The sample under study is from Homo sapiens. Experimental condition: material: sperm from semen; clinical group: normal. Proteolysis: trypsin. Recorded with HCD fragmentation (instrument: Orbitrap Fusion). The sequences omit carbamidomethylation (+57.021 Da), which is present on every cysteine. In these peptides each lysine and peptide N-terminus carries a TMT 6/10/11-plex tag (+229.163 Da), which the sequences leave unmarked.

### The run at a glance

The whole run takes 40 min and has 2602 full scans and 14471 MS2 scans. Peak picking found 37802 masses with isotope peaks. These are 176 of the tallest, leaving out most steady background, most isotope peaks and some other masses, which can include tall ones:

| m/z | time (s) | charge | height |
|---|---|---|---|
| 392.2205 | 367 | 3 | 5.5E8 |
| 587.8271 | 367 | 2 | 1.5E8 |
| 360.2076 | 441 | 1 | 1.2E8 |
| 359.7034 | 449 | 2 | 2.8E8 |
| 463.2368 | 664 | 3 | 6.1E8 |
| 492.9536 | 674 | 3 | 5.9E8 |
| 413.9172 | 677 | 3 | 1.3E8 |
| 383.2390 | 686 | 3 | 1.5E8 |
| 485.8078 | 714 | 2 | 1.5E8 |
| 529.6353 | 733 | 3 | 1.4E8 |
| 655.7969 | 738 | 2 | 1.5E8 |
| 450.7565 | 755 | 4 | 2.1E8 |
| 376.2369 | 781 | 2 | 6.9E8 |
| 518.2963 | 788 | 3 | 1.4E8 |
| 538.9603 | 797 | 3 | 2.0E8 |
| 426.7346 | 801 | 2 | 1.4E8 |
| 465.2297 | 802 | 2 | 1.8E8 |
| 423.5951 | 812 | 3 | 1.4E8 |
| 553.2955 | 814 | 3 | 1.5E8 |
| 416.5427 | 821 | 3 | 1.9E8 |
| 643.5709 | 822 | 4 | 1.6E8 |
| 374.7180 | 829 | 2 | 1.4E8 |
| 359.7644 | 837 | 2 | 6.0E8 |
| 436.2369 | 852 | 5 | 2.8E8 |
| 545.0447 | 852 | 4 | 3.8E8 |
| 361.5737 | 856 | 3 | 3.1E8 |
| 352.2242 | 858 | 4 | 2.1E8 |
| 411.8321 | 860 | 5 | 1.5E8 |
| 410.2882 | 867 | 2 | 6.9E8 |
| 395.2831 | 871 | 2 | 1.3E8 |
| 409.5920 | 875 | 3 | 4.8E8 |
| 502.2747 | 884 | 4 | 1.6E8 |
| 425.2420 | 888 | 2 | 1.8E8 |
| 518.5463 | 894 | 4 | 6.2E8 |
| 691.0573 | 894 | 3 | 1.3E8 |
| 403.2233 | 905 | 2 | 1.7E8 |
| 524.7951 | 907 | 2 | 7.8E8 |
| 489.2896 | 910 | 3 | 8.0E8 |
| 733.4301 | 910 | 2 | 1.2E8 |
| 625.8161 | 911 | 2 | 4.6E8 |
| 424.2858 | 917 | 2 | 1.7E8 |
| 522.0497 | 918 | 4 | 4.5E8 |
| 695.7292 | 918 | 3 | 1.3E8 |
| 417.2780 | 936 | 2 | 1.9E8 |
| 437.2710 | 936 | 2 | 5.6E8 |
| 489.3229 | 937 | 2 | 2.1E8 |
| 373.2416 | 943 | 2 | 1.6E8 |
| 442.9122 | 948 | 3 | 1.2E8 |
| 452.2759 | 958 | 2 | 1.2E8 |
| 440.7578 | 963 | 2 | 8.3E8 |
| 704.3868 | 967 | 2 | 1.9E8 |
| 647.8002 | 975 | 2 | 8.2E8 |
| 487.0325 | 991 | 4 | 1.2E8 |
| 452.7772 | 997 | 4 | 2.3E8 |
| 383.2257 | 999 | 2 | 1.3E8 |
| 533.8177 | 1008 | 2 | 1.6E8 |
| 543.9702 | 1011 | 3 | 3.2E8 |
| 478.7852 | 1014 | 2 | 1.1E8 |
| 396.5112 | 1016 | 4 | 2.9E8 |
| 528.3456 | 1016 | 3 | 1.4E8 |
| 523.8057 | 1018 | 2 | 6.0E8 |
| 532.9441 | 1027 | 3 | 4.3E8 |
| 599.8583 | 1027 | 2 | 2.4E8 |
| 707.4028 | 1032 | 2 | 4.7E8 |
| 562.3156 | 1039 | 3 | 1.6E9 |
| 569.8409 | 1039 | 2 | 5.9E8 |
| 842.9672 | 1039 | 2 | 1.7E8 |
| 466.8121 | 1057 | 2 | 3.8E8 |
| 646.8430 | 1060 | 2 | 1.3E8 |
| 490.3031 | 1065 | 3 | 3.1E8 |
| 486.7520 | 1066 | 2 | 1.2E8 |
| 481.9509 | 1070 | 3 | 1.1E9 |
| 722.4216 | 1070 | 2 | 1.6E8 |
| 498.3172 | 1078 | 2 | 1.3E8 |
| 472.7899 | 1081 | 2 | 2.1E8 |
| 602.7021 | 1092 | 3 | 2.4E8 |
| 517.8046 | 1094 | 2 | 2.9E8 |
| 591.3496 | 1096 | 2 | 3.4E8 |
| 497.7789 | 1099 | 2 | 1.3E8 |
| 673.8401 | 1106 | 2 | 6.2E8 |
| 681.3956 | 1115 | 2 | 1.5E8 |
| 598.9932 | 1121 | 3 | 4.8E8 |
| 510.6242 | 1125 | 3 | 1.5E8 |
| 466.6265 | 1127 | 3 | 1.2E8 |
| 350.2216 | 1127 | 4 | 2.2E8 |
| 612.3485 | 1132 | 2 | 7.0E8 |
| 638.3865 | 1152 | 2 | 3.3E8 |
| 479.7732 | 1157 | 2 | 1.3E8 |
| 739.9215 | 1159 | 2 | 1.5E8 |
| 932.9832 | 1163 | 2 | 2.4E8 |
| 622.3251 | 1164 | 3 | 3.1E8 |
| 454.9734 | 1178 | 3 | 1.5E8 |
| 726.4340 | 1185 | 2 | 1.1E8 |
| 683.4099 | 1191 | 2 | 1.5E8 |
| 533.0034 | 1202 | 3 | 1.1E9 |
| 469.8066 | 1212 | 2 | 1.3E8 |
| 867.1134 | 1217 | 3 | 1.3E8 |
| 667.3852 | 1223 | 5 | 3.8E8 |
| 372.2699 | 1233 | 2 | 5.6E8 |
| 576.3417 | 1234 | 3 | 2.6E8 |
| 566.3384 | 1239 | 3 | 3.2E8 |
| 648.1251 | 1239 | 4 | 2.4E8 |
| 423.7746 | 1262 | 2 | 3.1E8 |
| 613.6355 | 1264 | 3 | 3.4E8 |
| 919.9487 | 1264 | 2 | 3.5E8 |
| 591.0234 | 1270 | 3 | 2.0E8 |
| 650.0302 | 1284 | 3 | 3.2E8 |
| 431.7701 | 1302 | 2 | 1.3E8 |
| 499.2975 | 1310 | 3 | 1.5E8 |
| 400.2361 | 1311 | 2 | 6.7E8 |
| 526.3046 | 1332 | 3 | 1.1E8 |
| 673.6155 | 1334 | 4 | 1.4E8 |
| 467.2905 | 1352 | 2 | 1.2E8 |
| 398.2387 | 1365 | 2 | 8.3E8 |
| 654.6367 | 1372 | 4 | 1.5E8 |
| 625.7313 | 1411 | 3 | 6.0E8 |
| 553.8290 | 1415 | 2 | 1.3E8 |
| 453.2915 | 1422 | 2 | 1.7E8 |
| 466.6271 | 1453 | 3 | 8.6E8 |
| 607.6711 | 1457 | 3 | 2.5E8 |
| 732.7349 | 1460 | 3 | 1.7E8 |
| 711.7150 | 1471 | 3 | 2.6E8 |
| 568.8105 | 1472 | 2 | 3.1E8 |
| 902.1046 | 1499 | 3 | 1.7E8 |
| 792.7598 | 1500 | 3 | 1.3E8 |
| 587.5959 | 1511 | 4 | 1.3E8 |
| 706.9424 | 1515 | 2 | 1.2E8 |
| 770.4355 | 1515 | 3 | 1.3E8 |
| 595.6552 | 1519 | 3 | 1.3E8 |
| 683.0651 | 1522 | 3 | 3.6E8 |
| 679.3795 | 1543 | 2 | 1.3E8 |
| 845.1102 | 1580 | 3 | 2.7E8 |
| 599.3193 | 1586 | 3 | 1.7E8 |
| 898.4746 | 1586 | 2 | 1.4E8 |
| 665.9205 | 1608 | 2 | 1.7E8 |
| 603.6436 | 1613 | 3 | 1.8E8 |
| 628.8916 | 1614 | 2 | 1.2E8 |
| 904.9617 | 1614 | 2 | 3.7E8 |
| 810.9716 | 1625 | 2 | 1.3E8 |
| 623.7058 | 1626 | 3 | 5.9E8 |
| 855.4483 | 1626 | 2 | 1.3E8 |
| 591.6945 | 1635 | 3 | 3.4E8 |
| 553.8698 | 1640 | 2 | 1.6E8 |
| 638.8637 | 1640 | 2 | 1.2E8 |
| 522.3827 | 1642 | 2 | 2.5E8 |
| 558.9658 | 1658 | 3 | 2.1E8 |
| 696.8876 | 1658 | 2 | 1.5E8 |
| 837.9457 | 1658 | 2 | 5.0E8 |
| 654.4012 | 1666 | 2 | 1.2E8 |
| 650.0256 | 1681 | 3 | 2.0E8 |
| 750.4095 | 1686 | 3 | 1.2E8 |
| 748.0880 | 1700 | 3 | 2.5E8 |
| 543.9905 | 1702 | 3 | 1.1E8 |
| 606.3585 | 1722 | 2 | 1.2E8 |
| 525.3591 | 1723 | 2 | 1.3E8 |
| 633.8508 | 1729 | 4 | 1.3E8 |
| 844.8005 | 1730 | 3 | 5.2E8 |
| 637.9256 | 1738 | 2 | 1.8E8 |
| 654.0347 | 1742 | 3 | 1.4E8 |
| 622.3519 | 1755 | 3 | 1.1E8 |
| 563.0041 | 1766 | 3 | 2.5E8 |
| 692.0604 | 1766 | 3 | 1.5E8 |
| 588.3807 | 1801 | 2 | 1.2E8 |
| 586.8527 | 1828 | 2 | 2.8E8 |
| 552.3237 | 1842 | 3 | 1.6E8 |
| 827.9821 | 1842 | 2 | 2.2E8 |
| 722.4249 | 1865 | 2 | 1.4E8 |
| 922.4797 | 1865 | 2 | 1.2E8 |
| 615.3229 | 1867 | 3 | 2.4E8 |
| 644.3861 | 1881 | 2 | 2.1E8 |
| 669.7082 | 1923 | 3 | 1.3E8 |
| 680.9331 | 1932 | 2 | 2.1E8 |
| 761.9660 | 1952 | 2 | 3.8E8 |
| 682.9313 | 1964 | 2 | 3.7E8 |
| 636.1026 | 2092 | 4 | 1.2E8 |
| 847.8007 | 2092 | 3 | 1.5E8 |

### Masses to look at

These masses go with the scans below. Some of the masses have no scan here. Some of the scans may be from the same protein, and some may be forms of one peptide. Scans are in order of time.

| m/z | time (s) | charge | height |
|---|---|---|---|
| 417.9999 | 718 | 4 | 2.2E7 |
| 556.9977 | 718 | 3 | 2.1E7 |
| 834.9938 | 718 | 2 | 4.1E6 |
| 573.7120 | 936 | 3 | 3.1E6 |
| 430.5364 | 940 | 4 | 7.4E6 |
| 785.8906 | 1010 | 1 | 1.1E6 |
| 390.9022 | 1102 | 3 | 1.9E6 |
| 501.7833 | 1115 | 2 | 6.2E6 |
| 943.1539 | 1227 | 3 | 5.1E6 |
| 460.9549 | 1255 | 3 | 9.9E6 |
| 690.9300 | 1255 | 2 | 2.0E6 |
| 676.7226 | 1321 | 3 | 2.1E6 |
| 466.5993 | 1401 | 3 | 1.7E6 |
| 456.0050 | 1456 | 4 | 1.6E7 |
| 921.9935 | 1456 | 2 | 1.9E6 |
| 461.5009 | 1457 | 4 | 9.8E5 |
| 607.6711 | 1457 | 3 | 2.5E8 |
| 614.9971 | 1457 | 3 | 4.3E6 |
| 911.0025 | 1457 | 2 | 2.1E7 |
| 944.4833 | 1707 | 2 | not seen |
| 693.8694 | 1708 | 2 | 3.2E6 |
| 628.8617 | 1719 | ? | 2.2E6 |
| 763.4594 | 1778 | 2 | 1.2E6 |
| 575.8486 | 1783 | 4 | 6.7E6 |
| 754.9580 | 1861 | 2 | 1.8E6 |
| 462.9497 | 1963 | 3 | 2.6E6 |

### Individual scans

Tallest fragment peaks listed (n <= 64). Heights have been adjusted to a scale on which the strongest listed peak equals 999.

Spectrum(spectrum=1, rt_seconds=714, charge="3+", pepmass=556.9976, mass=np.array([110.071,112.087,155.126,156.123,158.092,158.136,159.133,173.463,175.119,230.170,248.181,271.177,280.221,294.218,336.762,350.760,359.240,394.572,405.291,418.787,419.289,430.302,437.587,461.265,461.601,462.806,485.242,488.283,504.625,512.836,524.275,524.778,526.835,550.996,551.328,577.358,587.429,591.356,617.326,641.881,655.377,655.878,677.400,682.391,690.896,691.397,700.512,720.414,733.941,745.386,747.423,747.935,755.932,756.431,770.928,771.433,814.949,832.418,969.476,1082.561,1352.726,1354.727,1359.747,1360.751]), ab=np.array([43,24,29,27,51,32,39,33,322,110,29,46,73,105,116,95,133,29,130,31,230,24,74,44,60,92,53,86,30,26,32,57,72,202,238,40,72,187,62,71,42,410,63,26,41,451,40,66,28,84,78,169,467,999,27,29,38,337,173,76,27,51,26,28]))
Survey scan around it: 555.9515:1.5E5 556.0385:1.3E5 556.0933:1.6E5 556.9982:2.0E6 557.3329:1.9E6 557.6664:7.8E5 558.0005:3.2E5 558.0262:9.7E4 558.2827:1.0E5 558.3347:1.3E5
Rank 1: KIHSQEEALR 99%
What each peak is: 110.07 [immonium H]; 112.09 [immonium R-NH3]; 158.09 [y1-NH3]; 175.12 [y1]; 230.17 [intact tag]; 271.18 [y2-NH3]; 294.22 [b1^2+]; 350.76 [b2^2+]; 359.24 [y3]; 419.29 [b3^2+]; 462.81 [b4^2+]; 485.24 [y8^2+]; 488.28 [y4]; 526.84 [b5^2+]; 551.00 [prec-H2O^3+]; 551.33 [prec-NH3^3+]; 587.43 [b1]; 591.36 [b6^2+]; 617.33 [y5]; 655.88 [b7^2+]; 682.39 [b8-H2O^2+]; 691.40 [b8^2+]; 700.51 [b2]; 745.39 [y6]; 747.94 [b9^2+]; 832.42 [y7]; 969.48 [y8]; 1082.56 [y9]

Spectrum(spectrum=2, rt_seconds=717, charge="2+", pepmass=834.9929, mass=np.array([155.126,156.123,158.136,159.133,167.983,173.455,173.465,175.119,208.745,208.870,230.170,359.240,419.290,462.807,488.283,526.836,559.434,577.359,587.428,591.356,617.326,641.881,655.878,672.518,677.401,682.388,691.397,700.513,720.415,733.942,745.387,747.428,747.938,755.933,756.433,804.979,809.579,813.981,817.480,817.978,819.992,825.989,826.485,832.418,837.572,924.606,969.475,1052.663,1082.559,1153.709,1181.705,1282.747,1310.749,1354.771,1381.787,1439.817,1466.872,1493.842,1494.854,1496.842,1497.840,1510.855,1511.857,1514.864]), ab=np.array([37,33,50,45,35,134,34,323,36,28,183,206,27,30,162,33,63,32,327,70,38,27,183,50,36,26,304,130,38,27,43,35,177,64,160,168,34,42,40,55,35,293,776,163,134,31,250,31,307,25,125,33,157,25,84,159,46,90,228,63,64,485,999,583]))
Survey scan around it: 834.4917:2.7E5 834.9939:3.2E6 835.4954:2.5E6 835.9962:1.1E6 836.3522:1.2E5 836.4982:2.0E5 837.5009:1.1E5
Same neutral mass as scan 1, in a different charge state and at about the same time. Shared peaks include scan 1's y1, y3, y4, y5, y6, y7, y8 and y9.
Rank 1: KIHSQEEALR 99%
What each peak is: 175.12 [y1]; 230.17 [intact tag]; 359.24 [y3]; 488.28 [y4]; 526.84 [b5^2+]; 559.43 [a1]; 587.43 [b1]; 591.36 [b6^2+]; 617.33 [y5]; 655.88 [b7^2+]; 672.52 [a2]; 682.39 [b8-H2O^2+]; 691.40 [b8^2+]; 700.51 [b2]; 745.39 [y6]; 747.94 [b9^2+]; 809.58 [a3]; 825.99 [prec-H2O^2+]; 826.49 [prec-NH3^2+]; 832.42 [y7]; 837.57 [b3]; 924.61 [b4]; 969.48 [y8]; 1052.66 [b5]; 1082.56 [y9]; 1153.71 [a6]; 1181.71 [b6]; 1282.75 [a7]; 1310.75 [b7]; 1381.79 [b8]

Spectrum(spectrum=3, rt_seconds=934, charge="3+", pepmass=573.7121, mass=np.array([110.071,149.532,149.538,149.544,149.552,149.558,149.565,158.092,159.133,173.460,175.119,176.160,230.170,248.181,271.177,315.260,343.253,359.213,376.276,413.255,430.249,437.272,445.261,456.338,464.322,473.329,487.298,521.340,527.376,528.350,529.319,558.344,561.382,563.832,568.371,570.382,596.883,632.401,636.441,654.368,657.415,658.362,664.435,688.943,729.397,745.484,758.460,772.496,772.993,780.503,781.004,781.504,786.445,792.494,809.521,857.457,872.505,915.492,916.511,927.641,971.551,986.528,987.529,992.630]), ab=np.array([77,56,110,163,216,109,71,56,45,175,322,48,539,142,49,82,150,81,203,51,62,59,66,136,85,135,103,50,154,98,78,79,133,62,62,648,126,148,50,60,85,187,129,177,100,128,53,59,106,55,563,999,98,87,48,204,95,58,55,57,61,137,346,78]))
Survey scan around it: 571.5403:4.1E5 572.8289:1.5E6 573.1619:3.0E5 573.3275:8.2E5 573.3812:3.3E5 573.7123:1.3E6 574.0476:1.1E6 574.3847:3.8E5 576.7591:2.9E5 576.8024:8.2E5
Rank 1: LLAHQKPPK 99%
What each peak is: 110.07 [immonium H]; 230.17 [intact tag]; 315.26 [a1]; 343.25 [b1]; 376.28 [y1]; 456.34 [b2]; 464.32 [y4^2+]; 473.33 [y2]; 527.38 [b3]; 528.35 [y5^2+]; 570.38 [y3]; 596.88 [y6^2+]; 632.40 [y7^2+]; 636.44 [a4]; 664.44 [b4]; 688.94 [y8^2+]; 792.49 [b5]; 927.64 [y4]
Probably mixed in: SQIVTNVR [z=2] - 175.12 [y1]; 445.26 [b2]; 558.34 [b3]; 657.42 [b4]; 758.46 [b5]; 872.51 [b6]

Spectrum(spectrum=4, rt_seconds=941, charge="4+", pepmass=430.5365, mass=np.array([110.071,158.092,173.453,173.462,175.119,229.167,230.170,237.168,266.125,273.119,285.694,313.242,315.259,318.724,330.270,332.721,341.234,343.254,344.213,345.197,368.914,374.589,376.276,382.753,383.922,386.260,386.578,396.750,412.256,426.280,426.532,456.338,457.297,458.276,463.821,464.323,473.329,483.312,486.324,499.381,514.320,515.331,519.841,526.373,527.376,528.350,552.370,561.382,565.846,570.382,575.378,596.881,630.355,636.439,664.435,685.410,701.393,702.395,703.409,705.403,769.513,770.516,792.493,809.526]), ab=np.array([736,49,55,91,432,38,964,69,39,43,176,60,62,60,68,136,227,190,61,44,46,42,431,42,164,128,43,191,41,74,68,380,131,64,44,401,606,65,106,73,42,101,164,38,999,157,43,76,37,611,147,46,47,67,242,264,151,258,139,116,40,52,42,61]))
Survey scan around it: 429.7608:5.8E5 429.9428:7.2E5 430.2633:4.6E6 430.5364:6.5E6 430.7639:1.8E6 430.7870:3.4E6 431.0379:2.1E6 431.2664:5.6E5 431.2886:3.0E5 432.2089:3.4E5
Same neutral mass as scan 3, at another charge and at about the same time. The peaks in common include that scan's b4, b5, y1, y2, y3, y4^2+, y5^2+ and y6^2+.
Rank 1: LLAHQKPPK 99%
What each peak is: 110.07 [immonium H]; 230.17 [intact tag]; 237.17 [y2^2+]; 266.13 [int HQ]; 285.69 [y3^2+]; 315.26 [a1]; 332.72 [b4^2+]; 343.25 [b1]; 376.28 [y1]; 383.92 [b6^3+]; 396.75 [b5^2+]; 426.28 [prec-NH3^4+]; 426.53 [prec-NH3^4+ 13C]; 456.34 [b2]; 464.32 [y4^2+]; 473.33 [y2]; 486.32 [int QK]; 499.38 [a3]; 519.84 [y5-NH3^2+]; 527.38 [b3]; 528.35 [y5^2+]; 552.37 [y3-H2O]; 570.38 [y3]; 575.38 [b6^2+]; 596.88 [y6^2+]; 636.44 [a4]; 664.44 [b4]; 792.49 [b5]

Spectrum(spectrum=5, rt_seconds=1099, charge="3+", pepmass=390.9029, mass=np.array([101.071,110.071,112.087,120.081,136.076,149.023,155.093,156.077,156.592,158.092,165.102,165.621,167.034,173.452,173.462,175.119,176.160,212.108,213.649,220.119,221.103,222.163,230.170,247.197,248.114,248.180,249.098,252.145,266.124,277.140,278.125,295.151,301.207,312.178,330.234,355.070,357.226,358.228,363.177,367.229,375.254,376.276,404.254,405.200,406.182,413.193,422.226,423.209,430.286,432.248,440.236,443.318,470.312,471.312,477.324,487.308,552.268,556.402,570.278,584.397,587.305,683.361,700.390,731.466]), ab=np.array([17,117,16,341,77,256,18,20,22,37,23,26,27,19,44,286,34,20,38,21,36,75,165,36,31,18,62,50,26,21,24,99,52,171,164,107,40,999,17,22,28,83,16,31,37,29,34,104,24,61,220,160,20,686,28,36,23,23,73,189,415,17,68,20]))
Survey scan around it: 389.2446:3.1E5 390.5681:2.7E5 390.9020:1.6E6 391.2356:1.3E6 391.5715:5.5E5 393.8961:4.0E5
Rank 1: QILFQHR 99%
What each peak is: 101.07 [immonium Q]; 110.07 [immonium H]; 112.09 [immonium R-NH3]; 120.08 [immonium F]; 156.59 [y2^2+]; 158.09 [y1-NH3]; 175.12 [y1]; 212.11 [y3-NH3^2+]; 230.17 [intact tag]; 266.12 [int QH]; 295.15 [y2-NH3]; 312.18 [y2]; 330.23 [a1]; 358.23 [b1]; 413.19 [int FQH]; 422.23 [y3-H2O]; 423.21 [y3-NH3]; 440.24 [y3]; 443.32 [a2]; 471.31 [b2]; 556.40 [a3]; 570.28 [y4-NH3]; 584.40 [b3]; 587.31 [y4]; 683.36 [y5-NH3]; 700.39 [y5]; 731.47 [b4]

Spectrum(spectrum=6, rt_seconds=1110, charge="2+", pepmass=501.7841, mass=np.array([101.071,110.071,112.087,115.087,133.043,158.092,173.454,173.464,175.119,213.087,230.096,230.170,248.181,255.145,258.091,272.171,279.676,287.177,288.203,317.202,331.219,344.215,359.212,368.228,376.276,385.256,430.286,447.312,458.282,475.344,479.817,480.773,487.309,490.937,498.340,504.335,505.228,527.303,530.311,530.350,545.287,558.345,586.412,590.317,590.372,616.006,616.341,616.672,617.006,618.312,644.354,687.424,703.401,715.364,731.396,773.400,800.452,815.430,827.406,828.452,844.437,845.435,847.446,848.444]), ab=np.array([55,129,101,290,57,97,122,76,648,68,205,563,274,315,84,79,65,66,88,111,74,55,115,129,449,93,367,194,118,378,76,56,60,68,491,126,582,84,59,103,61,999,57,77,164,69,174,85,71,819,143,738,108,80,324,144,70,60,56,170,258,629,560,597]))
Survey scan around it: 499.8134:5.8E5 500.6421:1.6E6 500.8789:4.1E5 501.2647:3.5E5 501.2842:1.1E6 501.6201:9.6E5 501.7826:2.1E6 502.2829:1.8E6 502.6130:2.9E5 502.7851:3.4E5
Rank 1: unassigned

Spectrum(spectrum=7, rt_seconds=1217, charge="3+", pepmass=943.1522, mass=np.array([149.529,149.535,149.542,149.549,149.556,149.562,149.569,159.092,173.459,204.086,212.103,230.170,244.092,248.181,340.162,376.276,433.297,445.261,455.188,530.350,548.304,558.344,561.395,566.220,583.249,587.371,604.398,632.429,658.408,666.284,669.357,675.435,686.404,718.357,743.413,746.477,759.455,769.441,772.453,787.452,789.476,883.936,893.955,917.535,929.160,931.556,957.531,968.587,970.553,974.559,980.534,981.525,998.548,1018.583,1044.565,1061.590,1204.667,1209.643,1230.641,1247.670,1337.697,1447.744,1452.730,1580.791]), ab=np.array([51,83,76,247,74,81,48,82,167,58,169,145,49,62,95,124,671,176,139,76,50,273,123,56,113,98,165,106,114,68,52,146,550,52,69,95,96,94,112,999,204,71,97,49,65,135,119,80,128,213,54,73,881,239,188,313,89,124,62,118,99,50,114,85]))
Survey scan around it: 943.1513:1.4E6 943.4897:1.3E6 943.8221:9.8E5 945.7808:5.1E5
Rank 1: unknown

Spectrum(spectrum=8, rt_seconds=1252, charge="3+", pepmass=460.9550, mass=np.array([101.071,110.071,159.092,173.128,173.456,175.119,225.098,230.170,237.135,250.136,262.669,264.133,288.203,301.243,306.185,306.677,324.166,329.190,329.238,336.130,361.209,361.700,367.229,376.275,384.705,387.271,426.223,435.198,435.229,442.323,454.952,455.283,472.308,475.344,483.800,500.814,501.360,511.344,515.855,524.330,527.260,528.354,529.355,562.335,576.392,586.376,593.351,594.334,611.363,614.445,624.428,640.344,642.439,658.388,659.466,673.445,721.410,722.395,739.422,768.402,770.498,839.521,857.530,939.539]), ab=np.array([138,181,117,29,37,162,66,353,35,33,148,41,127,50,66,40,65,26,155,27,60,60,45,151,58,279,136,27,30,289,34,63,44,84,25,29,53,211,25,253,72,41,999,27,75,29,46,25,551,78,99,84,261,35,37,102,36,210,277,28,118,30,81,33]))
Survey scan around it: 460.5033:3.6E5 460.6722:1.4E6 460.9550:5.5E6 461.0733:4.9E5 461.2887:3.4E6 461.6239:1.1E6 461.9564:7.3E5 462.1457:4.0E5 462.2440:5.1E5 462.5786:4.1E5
Rank 1: VLSIQSHVIR 99%
What each peak is: 101.07 [immonium Q]; 110.07 [immonium H]; 175.12 [y1]; 225.10 [int SH]; 230.17 [intact tag]; 237.14 [int HV]; 262.67 [y4^2+]; 288.20 [y2]; 301.24 [a1]; 306.19 [y5^2+]; 324.17 [int SHV]; 329.24 [b1]; 361.21 [y6-H2O^2+]; 361.70 [y6-NH3^2+]; 387.27 [y3]; 442.32 [b2]; 454.95 [prec-H2O^3+]; 455.28 [prec-NH3^3+]; 501.36 [a3]; 511.34 [b3-H2O]; 524.33 [y4]; 529.36 [b3]; 593.35 [y5-H2O]; 594.33 [y5-NH3]; 611.36 [y5]; 614.45 [a4]; 624.43 [b4-H2O]; 642.44 [b4]; 721.41 [y6-H2O]; 722.40 [y6-NH3]; 739.42 [y6]; 770.50 [b5]; 839.52 [b6-H2O]; 857.53 [b6]; 939.54 [y8]

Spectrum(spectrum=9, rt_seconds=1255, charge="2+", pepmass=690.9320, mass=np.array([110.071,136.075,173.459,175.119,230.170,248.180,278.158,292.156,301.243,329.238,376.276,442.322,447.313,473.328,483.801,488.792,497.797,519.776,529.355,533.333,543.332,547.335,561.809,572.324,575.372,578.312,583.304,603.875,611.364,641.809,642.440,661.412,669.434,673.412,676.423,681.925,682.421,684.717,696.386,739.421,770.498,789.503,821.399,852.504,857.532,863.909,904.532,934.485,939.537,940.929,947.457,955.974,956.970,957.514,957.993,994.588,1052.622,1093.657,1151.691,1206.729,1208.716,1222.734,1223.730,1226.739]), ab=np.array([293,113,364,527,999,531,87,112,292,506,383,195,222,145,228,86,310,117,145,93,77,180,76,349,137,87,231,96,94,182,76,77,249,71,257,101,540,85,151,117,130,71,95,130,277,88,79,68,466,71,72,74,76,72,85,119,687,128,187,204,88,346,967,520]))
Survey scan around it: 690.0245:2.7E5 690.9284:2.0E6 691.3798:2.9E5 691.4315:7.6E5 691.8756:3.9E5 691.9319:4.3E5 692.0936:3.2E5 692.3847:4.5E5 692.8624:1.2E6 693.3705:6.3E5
The same neutral mass as scan 8, at another charge and at about the same time. Recurring here: scan 8's b3, b4, b5, b6, y1, y5, y6 and y8.
Rank 1: VLSIQSHVIR 99%
What each peak is: 110.07 [immonium H]; 175.12 [y1]; 230.17 [intact tag]; 301.24 [a1]; 329.24 [b1]; 442.32 [b2]; 488.79 [b7-H2O^2+]; 497.80 [b7^2+]; 529.36 [b3]; 547.34 [b8^2+]; 603.88 [b9^2+]; 611.36 [y5]; 642.44 [b4]; 681.93 [prec-H2O^2+]; 682.42 [prec-NH3^2+]; 739.42 [y6]; 770.50 [b5]; 852.50 [y7]; 857.53 [b6]; 939.54 [y8]; 994.59 [b7]; 1052.62 [y9]; 1093.66 [b8]

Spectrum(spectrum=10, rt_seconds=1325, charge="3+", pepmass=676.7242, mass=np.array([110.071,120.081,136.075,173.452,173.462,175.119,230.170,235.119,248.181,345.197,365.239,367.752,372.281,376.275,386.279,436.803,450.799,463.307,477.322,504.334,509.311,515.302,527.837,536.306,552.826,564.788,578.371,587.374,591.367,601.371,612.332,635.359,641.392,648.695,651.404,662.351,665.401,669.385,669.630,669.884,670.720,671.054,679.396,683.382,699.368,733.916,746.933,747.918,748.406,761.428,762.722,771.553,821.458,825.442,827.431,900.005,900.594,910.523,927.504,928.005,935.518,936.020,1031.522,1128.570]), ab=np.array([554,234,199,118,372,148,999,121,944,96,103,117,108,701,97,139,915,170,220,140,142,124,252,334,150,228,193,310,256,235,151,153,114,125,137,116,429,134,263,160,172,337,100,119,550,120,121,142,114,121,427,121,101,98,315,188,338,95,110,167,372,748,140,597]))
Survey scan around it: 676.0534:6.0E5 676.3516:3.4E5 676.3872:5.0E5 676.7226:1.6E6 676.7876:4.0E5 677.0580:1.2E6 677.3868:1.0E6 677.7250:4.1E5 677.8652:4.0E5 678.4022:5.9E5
Rank 1: AKLEPGFQYCK 99%
What each peak is: 120.08 [immonium F]; 136.08 [immonium Y]; 230.17 [intact tag]; 376.28 [y1]; 386.28 [b3^2+]; 450.80 [b4^2+]; 527.84 [b6^2+]; 536.31 [y2]; 564.79 [y7^2+]; 601.37 [b7^2+]; 665.40 [b8^2+]; 670.72 [prec-H2O^3+]; 671.05 [prec-NH3^3+]; 699.37 [y3]; 746.93 [b9^2+]; 771.55 [b3]; 827.43 [y4]; 900.59 [b4]; 1031.52 [y6]; 1128.57 [y7]

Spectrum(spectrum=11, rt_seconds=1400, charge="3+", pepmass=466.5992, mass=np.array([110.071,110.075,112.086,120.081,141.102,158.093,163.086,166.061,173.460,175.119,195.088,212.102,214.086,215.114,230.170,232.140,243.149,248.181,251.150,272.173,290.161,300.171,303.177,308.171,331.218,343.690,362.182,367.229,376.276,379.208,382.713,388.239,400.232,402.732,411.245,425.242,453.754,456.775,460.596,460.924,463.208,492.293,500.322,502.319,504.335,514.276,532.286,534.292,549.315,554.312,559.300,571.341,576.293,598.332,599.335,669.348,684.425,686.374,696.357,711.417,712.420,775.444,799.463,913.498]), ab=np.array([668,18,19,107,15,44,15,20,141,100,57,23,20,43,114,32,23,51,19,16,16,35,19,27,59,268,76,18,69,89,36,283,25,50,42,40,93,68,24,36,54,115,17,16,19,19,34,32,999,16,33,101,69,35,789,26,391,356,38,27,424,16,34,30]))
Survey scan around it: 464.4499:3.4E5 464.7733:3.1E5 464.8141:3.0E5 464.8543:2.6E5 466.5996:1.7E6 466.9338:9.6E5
Rank 1: TGPNLHGLFGR 99%
What each peak is: 110.07 [immonium H]; 112.09 [immonium R-NH3]; 120.08 [immonium F]; 158.09 [y1-NH3]; 175.12 [y1]; 195.09 [int HG]; 212.10 [int PN]; 215.11 [y2-NH3]; 230.17 [intact tag]; 232.14 [y2]; 251.15 [int LH]; 308.17 [int LHG]; 331.22 [b1]; 343.69 [y6^2+]; 362.18 [y3-NH3]; 379.21 [y3]; 388.24 [b2]; 400.23 [y7^2+]; 425.24 [b6^2+]; 453.75 [b7^2+]; 460.60 [prec-H2O^3+]; 460.92 [prec-NH3^3+]; 492.29 [y4]; 532.29 [y5-NH3]; 534.29 [y10^2+]; 549.32 [y5]; 571.34 [a4]; 599.34 [b4]; 669.35 [y6-NH3]; 684.43 [a5]; 686.37 [y6]; 712.42 [b5]; 799.46 [y7]; 913.50 [y8]

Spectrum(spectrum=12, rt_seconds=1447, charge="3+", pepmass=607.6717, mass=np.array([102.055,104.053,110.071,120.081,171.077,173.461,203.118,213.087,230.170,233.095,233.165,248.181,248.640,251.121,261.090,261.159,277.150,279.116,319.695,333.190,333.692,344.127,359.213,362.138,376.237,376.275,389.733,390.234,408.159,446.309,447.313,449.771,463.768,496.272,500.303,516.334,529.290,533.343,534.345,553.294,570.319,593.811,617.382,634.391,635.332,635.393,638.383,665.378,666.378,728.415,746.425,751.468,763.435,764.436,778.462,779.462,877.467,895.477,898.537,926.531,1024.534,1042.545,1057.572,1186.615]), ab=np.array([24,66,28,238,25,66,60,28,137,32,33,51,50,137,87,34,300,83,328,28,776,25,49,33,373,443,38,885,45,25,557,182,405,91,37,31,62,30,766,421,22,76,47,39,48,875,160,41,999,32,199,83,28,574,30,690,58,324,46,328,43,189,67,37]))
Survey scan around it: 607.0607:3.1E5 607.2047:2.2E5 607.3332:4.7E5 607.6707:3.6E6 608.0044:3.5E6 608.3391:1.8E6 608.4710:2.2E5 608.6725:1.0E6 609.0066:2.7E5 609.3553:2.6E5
Rank 1: EHGLIFMETSAK 99%
What each peak is: 102.06 [immonium E]; 104.05 [immonium M]; 110.07 [immonium H]; 120.08 [immonium F]; 230.17 [intact tag]; 233.10 [int ME-CO]; 233.17 [int IF-CO]; 248.64 [b2^2+]; 251.12 [int FM-CO]; 261.09 [int ME]; 261.16 [int IF]; 277.15 [b3^2+]; 279.12 [int FM]; 333.69 [b4^2+]; 344.13 [int MET-H2O]; 359.21 [b1]; 362.14 [int MET]; 376.28 [y1]; 390.23 [b5^2+]; 408.16 [int FME]; 447.31 [y2]; 463.77 [b6^2+]; 496.27 [b2]; 516.33 [y3-H2O]; 529.29 [b7^2+]; 534.35 [y3]; 553.29 [b3]; 593.81 [b8^2+]; 617.38 [y4-H2O]; 635.33 [b9-H2O^2+]; 635.39 [y4]; 638.38 [a4]; 666.38 [b4]; 746.43 [y5-H2O]; 751.47 [a5]; 764.44 [y5]; 779.46 [b5]; 877.47 [y6-H2O]; 895.48 [y6]; 898.54 [a6]; 926.53 [b6]; 1024.53 [y7-H2O]; 1042.55 [y7]; 1057.57 [b7]; 1186.62 [b8]

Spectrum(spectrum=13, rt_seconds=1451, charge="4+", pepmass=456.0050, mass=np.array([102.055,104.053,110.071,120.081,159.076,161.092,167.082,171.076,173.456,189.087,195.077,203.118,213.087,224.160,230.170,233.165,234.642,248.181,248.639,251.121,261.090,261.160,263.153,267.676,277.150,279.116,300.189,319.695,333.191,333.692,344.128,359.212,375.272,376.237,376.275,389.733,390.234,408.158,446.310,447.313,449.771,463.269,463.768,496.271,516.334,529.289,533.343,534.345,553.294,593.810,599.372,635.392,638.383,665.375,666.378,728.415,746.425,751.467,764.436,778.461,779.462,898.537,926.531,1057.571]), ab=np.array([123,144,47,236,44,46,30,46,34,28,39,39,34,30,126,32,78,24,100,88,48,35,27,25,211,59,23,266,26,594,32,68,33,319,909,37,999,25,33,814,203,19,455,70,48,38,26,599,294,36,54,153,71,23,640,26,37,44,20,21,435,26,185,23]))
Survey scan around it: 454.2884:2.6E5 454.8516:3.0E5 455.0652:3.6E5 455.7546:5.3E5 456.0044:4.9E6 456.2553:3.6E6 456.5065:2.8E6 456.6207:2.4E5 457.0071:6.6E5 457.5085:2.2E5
The same neutral mass as scan 12, at another charge and at about the same time. The peaks in common include that scan's b7, b7^2+, b8^2+, y1, y2, y3, y4 and y5.
Rank 1: EHGLIFMETSAK 99%
What each peak is: 102.06 [immonium E]; 104.05 [immonium M]; 110.07 [immonium H]; 120.08 [immonium F]; 159.08 [int SA]; 161.09 [int TS-CO]; 171.08 [int TS-H2O]; 189.09 [int TS]; 224.16 [y2^2+]; 230.17 [intact tag]; 233.17 [int IF-CO]; 248.64 [b2^2+]; 251.12 [int FM-CO]; 261.09 [int ME]; 261.16 [int IF]; 267.68 [y3^2+]; 277.15 [b3^2+]; 279.12 [int FM]; 333.69 [b4^2+]; 359.21 [b1]; 376.28 [y1]; 390.23 [b5^2+]; 408.16 [int FME]; 447.31 [y2]; 463.77 [b6^2+]; 496.27 [b2]; 516.33 [y3-H2O]; 529.29 [b7^2+]; 534.35 [y3]; 553.29 [b3]; 593.81 [b8^2+]; 635.39 [y4]; 638.38 [a4]; 666.38 [b4]; 746.43 [y5-H2O]; 751.47 [a5]; 764.44 [y5]; 779.46 [b5]; 898.54 [a6]; 926.53 [b6]; 1057.57 [b7]

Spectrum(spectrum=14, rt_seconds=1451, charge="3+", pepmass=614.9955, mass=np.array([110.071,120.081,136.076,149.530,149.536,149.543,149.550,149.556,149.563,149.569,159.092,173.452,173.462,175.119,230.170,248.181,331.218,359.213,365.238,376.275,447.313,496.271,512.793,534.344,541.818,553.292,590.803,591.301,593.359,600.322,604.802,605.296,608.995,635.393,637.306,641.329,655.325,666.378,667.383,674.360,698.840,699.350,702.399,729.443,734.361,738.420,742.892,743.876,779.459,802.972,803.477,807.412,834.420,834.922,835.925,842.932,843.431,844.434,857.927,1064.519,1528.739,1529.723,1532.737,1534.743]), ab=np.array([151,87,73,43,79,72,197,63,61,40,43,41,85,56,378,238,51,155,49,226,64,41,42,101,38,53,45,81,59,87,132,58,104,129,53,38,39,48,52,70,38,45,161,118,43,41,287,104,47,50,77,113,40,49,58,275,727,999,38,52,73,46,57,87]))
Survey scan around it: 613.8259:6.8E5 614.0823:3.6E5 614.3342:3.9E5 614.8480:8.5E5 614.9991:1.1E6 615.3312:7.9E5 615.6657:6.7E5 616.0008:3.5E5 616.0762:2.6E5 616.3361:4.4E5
Relative to scan 12, this peptide measures about 21.97 Da heavier. Shared peaks include scan 12's b2, b3, b4, b5, y1, y2, y3 and y4. Shifted by that mass, divided by the ion's charge: scan 12's b8^2+ to 604.80, y7 to 1064.52.
Rank 1: EHGLIFMETSAK with a sodium ion in place of a proton (+21.982 Da) (unlocalised) 90%
What each peak is: 110.07 [immonium H]; 120.08 [immonium F]; 230.17 [intact tag]; 331.22 [a1]; 359.21 [b1]; 376.28 [y1]; 447.31 [y2]; 496.27 [b2]; 534.34 [y3]; 553.29 [b3]; 604.80 [b8^2+]; 609.00 [prec-H2O^3+]; 635.39 [y4]; 655.33 [b9^2+]; 666.38 [b4]; 674.36 [y10^2+]; 698.84 [b10^2+]; 734.36 [b11^2+]; 742.89 [y11^2+]; 779.46 [b5]; 1064.52 [y7]

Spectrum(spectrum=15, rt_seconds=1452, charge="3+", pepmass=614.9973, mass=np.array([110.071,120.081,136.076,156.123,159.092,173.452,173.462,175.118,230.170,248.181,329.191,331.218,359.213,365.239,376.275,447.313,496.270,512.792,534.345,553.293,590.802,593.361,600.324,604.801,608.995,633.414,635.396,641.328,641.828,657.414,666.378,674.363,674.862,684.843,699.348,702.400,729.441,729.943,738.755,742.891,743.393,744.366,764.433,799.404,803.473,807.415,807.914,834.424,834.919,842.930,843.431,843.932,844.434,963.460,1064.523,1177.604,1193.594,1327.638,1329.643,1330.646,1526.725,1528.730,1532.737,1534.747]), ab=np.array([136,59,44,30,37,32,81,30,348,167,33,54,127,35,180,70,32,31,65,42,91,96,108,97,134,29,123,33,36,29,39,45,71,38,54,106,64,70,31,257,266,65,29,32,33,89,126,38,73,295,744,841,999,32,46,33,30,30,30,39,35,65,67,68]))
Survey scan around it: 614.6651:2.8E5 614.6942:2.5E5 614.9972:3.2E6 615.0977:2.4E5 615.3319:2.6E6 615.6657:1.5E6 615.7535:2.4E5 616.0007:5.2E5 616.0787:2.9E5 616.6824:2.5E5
Same precursor as scan 14 and at about the same time. Shared peaks include scan 14's b8^2+, y1, y2, y3, y4, y7, y10^2+ and y11^2+.
Rank 1: EHGLIFMETSAK plus a sodium ion in place of a proton (+21.982 Da), site not determined 90%
What each peak is: 110.07 [immonium H]; 120.08 [immonium F]; 230.17 [intact tag]; 331.22 [a1]; 359.21 [b1]; 376.28 [y1]; 447.31 [y2]; 496.27 [b2]; 534.35 [y3]; 553.29 [b3]; 604.80 [b8^2+]; 609.00 [prec-H2O^3+]; 635.40 [y4]; 666.38 [b4]; 674.36 [y10^2+]; 674.86 [y10^2+ 13C]; 742.89 [y11^2+]; 743.39 [y11^2+ 13C]; 1064.52 [y7]; 1177.60 [y8]

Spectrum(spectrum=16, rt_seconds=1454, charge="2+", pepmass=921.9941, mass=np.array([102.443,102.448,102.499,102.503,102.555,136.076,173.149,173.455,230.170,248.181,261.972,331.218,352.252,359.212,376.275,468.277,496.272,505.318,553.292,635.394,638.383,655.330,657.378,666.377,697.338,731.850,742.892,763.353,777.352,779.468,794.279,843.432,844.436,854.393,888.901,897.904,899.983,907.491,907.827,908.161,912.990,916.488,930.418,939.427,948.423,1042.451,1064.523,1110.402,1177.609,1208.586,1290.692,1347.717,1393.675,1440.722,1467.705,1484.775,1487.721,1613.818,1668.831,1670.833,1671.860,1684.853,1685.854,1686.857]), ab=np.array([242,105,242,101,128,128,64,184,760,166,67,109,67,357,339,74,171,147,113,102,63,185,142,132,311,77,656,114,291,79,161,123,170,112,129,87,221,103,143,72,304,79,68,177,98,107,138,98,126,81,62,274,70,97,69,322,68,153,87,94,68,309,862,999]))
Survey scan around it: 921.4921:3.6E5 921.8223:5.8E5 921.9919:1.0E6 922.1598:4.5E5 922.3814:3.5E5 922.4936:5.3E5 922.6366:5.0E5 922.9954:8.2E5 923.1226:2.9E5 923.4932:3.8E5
Same neutral mass as scan 15, at another charge and at about the same time. The peaks in common include that scan's b2, b3, b4, y1, y4, y7, y8 and y11^2+.
Rank 1: EHGLIFMETSAK with a sodium ion in place of a proton (+21.982 Da); the site is not settled 90%
What each peak is: 230.17 [intact tag]; 331.22 [a1]; 359.21 [b1]; 376.28 [y1]; 468.28 [a2]; 496.27 [b2]; 553.29 [b3]; 635.39 [y4]; 638.38 [a4]; 655.33 [b9^2+]; 666.38 [b4]; 742.89 [y11^2+]; 779.47 [b5]; 912.99 [prec-H2O^2+]; 1064.52 [y7]; 1177.61 [y8]; 1208.59 [b8]; 1290.69 [y9]; 1347.72 [y10]; 1467.71 [b11]; 1484.78 [y11]

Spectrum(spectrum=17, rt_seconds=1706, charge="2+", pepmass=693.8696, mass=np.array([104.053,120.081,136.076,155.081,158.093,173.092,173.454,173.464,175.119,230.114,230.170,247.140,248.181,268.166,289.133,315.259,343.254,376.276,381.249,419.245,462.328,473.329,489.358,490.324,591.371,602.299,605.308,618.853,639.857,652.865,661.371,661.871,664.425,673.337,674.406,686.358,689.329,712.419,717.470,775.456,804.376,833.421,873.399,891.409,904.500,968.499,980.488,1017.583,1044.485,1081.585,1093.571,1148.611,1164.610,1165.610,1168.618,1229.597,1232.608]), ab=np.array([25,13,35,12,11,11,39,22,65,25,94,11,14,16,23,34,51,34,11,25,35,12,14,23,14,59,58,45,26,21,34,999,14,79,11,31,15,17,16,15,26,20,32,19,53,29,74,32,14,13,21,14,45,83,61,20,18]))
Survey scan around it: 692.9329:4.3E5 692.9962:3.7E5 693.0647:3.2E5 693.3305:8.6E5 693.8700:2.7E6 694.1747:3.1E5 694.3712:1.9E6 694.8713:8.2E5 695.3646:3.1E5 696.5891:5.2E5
Rank 1: LFTTM(ox)ELMR 90%
What each peak is: 104.05 [immonium M]; 120.08 [immonium F]; 158.09 [y1-NH3]; 175.12 [y1]; 230.17 [intact tag]; 289.13 [y2-NH3]; 315.26 [a1]; 343.25 [b1]; 419.25 [y3]; 462.33 [a2]; 490.32 [b2]; 591.37 [b3]; 661.87 [prec-CH4SO^2+]; 674.41 [b4-H2O]; 775.46 [b5-CH4SO]; 833.42 [y7-CH4SO]; 904.50 [b6-CH4SO]; 968.50 [b6]; 980.49 [y8-CH4SO]; 1017.58 [b7-CH4SO]; 1044.49 [y8]; 1081.59 [b7]

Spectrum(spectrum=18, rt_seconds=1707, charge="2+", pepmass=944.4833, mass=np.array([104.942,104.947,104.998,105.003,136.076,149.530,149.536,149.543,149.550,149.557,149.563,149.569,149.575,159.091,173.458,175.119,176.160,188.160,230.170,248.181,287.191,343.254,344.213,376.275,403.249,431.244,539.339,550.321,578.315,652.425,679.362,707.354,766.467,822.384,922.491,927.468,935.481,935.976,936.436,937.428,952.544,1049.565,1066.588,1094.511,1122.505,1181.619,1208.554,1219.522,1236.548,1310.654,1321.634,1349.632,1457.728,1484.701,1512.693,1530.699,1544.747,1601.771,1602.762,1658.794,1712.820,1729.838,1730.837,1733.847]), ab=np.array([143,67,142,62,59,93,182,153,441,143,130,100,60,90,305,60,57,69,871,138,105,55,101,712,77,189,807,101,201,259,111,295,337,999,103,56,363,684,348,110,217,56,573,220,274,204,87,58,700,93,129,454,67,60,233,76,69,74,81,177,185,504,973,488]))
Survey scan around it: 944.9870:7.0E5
Rank 1: GGSFEN(deam)NWNIYK 99%
What each peak is: 136.08 [immonium Y]; 159.09 [immonium W]; 230.17 [intact tag]; 287.19 [b1]; 344.21 [b2]; 376.28 [y1]; 403.25 [a3]; 431.24 [b3]; 539.34 [y2]; 550.32 [a4]; 578.32 [b4]; 652.43 [y3]; 679.36 [a5]; 707.35 [b5]; 766.47 [y4]; 822.38 [b6]; 935.48 [prec-H2O^2+]; 935.98 [prec-NH3^2+]; 952.54 [y5]; 1049.57 [y6-NH3]; 1066.59 [y6]; 1094.51 [a8]; 1122.51 [b8]; 1181.62 [y7]; 1208.55 [a9]; 1219.52 [b9-NH3]; 1236.55 [b9]; 1310.65 [y8]; 1321.63 [a10]; 1349.63 [b10]; 1457.73 [y9]; 1484.70 [a11]; 1512.69 [b11]; 1544.75 [y10]; 1601.77 [y11]; 1602.76 [y11 13C]

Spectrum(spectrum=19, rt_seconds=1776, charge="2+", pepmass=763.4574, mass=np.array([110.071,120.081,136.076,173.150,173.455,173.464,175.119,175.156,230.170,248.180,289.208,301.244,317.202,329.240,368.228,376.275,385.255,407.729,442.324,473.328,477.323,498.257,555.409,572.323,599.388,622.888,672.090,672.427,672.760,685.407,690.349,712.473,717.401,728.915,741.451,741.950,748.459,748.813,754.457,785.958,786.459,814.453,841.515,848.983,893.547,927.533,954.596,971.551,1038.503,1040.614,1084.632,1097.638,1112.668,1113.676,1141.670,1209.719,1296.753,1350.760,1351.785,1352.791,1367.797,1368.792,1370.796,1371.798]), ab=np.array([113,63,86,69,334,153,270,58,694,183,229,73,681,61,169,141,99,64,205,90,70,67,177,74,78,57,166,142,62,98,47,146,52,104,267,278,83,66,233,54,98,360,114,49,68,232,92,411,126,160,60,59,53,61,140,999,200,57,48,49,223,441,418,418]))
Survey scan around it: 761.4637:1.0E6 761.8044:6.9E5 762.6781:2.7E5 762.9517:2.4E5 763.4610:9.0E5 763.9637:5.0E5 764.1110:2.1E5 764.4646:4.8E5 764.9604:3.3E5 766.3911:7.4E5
Rank 1: SPGTLEILTPLR 99%
What each peak is: 175.12 [y1]; 230.17 [intact tag]; 289.21 [a1]; 317.20 [b1]; 368.23 [y3-NH3]; 385.26 [y3]; 498.26 [int PGTLE]; 572.32 [b4]; 599.39 [y5]; 685.41 [b5]; 712.47 [y6]; 754.46 [prec-H2O^2+]; 786.46 [a6]; 814.45 [b6]; 841.52 [y7]; 927.53 [b7]; 954.60 [y8]; 1040.61 [b8]; 1112.67 [y10]; 1113.68 [a9]; 1141.67 [b9]; 1209.72 [y11]

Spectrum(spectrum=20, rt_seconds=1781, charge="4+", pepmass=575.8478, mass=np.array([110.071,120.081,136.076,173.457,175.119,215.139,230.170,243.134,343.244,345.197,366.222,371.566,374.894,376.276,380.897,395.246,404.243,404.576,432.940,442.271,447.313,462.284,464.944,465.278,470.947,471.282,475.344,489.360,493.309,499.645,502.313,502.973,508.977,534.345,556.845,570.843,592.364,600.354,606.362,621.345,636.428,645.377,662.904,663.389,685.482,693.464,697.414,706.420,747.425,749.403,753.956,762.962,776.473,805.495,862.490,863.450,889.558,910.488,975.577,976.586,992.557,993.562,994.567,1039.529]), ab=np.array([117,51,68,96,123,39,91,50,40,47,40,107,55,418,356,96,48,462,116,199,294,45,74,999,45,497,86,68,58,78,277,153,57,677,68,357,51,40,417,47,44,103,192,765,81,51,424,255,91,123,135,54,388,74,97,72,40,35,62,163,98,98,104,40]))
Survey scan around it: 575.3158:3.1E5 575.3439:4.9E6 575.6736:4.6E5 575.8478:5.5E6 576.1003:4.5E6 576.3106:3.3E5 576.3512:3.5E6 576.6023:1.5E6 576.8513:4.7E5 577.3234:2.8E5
Rank 1: SKDLTHAISILESAK 99%
What each peak is: 110.07 [immonium H]; 215.14 [int LT]; 230.17 [intact tag]; 243.13 [int LE]; 376.28 [y1]; 380.90 [b6^3+]; 395.25 [b3^2+]; 404.58 [b7^3+]; 442.27 [b8^3+]; 447.31 [y2]; 471.28 [b9^3+]; 493.31 [b5-H2O^2+]; 502.31 [b5^2+]; 508.98 [b10^3+]; 534.35 [y3]; 570.84 [b6^2+]; 606.36 [b7^2+]; 645.38 [y4-H2O]; 662.90 [b8^2+]; 663.39 [y4]; 697.41 [b9-H2O^2+]; 706.42 [b9^2+]; 753.96 [b10-H2O^2+]; 762.96 [b10^2+]; 776.47 [y5]; 889.56 [y6]; 976.59 [y7]

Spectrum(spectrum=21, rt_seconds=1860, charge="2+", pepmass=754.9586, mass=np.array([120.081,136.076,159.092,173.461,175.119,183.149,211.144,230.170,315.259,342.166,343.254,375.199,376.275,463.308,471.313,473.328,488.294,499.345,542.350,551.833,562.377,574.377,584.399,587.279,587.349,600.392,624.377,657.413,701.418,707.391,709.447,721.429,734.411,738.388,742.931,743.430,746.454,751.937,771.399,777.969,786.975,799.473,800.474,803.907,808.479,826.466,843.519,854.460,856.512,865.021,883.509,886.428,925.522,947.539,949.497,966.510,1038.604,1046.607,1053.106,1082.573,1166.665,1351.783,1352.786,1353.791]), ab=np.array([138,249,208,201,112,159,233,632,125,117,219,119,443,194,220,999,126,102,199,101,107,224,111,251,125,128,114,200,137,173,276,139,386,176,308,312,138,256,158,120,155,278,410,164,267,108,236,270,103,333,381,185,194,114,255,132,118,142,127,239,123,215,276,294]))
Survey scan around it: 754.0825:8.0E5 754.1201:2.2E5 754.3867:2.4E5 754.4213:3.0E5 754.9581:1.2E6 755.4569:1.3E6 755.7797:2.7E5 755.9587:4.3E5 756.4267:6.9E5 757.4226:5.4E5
Rank 1: LQLTDFVSK 99%
What each peak is: 120.08 [immonium F]; 230.17 [intact tag]; 315.26 [a1]; 343.25 [b1]; 376.28 [y1]; 463.31 [y2]; 471.31 [b2]; 562.38 [y3]; 584.40 [b3]; 709.45 [y4]; 746.45 [prec-NH3^2+]; 800.47 [b5]; 925.52 [y6]; 947.54 [b6]; 1038.60 [y7]; 1046.61 [b7]; 1166.67 [y8]

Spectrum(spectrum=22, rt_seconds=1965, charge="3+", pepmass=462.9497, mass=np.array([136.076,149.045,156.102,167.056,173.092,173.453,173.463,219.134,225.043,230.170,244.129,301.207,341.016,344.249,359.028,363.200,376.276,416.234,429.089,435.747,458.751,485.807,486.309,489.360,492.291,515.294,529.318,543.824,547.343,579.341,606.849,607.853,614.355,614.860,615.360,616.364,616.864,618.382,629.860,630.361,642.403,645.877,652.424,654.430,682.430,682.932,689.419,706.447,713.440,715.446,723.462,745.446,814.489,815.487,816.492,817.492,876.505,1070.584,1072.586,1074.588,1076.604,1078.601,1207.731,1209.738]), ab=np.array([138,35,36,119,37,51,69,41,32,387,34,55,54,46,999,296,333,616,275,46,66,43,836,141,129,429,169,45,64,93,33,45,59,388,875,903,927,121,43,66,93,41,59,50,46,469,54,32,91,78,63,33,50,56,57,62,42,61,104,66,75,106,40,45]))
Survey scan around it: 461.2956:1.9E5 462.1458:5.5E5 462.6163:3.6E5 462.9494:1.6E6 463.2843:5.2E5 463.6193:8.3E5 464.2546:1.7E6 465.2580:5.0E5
Rank 1: unidentified

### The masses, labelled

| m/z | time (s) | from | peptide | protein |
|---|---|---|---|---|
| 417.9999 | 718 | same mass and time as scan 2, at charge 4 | KIHSQEEALR | PDXK |
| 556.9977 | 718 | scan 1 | KIHSQEEALR | PDXK |
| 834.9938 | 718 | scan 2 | KIHSQEEALR | PDXK |
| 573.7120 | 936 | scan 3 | LLAHQKPPK | PFKL |
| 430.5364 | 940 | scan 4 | LLAHQKPPK | PFKL |
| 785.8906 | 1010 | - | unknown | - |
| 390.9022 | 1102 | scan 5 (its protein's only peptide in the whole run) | QILFQHR | UFL1 (rests on one peptide) |
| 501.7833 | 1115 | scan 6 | unknown | - |
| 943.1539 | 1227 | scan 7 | unknown | - |
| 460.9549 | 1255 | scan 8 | VLSIQSHVIR | PDXK |
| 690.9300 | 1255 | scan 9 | VLSIQSHVIR | PDXK |
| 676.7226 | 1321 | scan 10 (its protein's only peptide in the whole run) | AKLEPGFQYCK | TTC21B (rests on one peptide) |
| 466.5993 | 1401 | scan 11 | TGPNLHGLFGR | CYCS |
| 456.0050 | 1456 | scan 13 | EHGLIFMETSAK | RAB2A (or a close relative) |
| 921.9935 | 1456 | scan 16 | EHGLIFMETSAK with a sodium ion in place of a proton (+21.982 Da); the site is not settled | RAB2A (or a close relative) |
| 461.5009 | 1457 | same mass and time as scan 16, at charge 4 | EHGLIFMETSAK with a sodium ion in place of a proton (+21.982 Da) (unlocalised) | RAB2A (or a close relative) |
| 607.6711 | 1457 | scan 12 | EHGLIFMETSAK | RAB2A (or a close relative) |
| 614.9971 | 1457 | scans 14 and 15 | EHGLIFMETSAK with a sodium ion in place of a proton (+21.982 Da); the site is not settled | RAB2A (or a close relative) |
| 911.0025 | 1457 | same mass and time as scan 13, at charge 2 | EHGLIFMETSAK | RAB2A (or a close relative) |
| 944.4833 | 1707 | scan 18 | GGSFEN(deam)NWNIYK | PFKL |
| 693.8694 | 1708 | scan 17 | LFTTM(ox)ELMR | PSMD12 |
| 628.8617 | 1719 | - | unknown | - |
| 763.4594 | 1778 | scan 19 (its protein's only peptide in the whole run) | SPGTLEILTPLR | CATSPERD (rests on one peptide) |
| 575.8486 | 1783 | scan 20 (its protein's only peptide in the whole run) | SKDLTHAISILESAK | LRRC37A (rests on one peptide) |
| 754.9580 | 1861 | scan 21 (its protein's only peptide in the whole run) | LQLTDFVSK | NOXRED1 (rests on one peptide) |
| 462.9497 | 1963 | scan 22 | unknown | - |

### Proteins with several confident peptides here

- Scans 1, 2, 8 and 9: 2 peptides of Pyridoxal kinase (PDXK, O00764). These scans cover residues 7-16 and 161-170 of its 312 residues.
- Scans 3, 4 and 18: 2 peptides of ATP-dependent 6-phosphofructokinase, liver type (PFKL, P17858). These scans cover residues 375-395 of its 780 residues.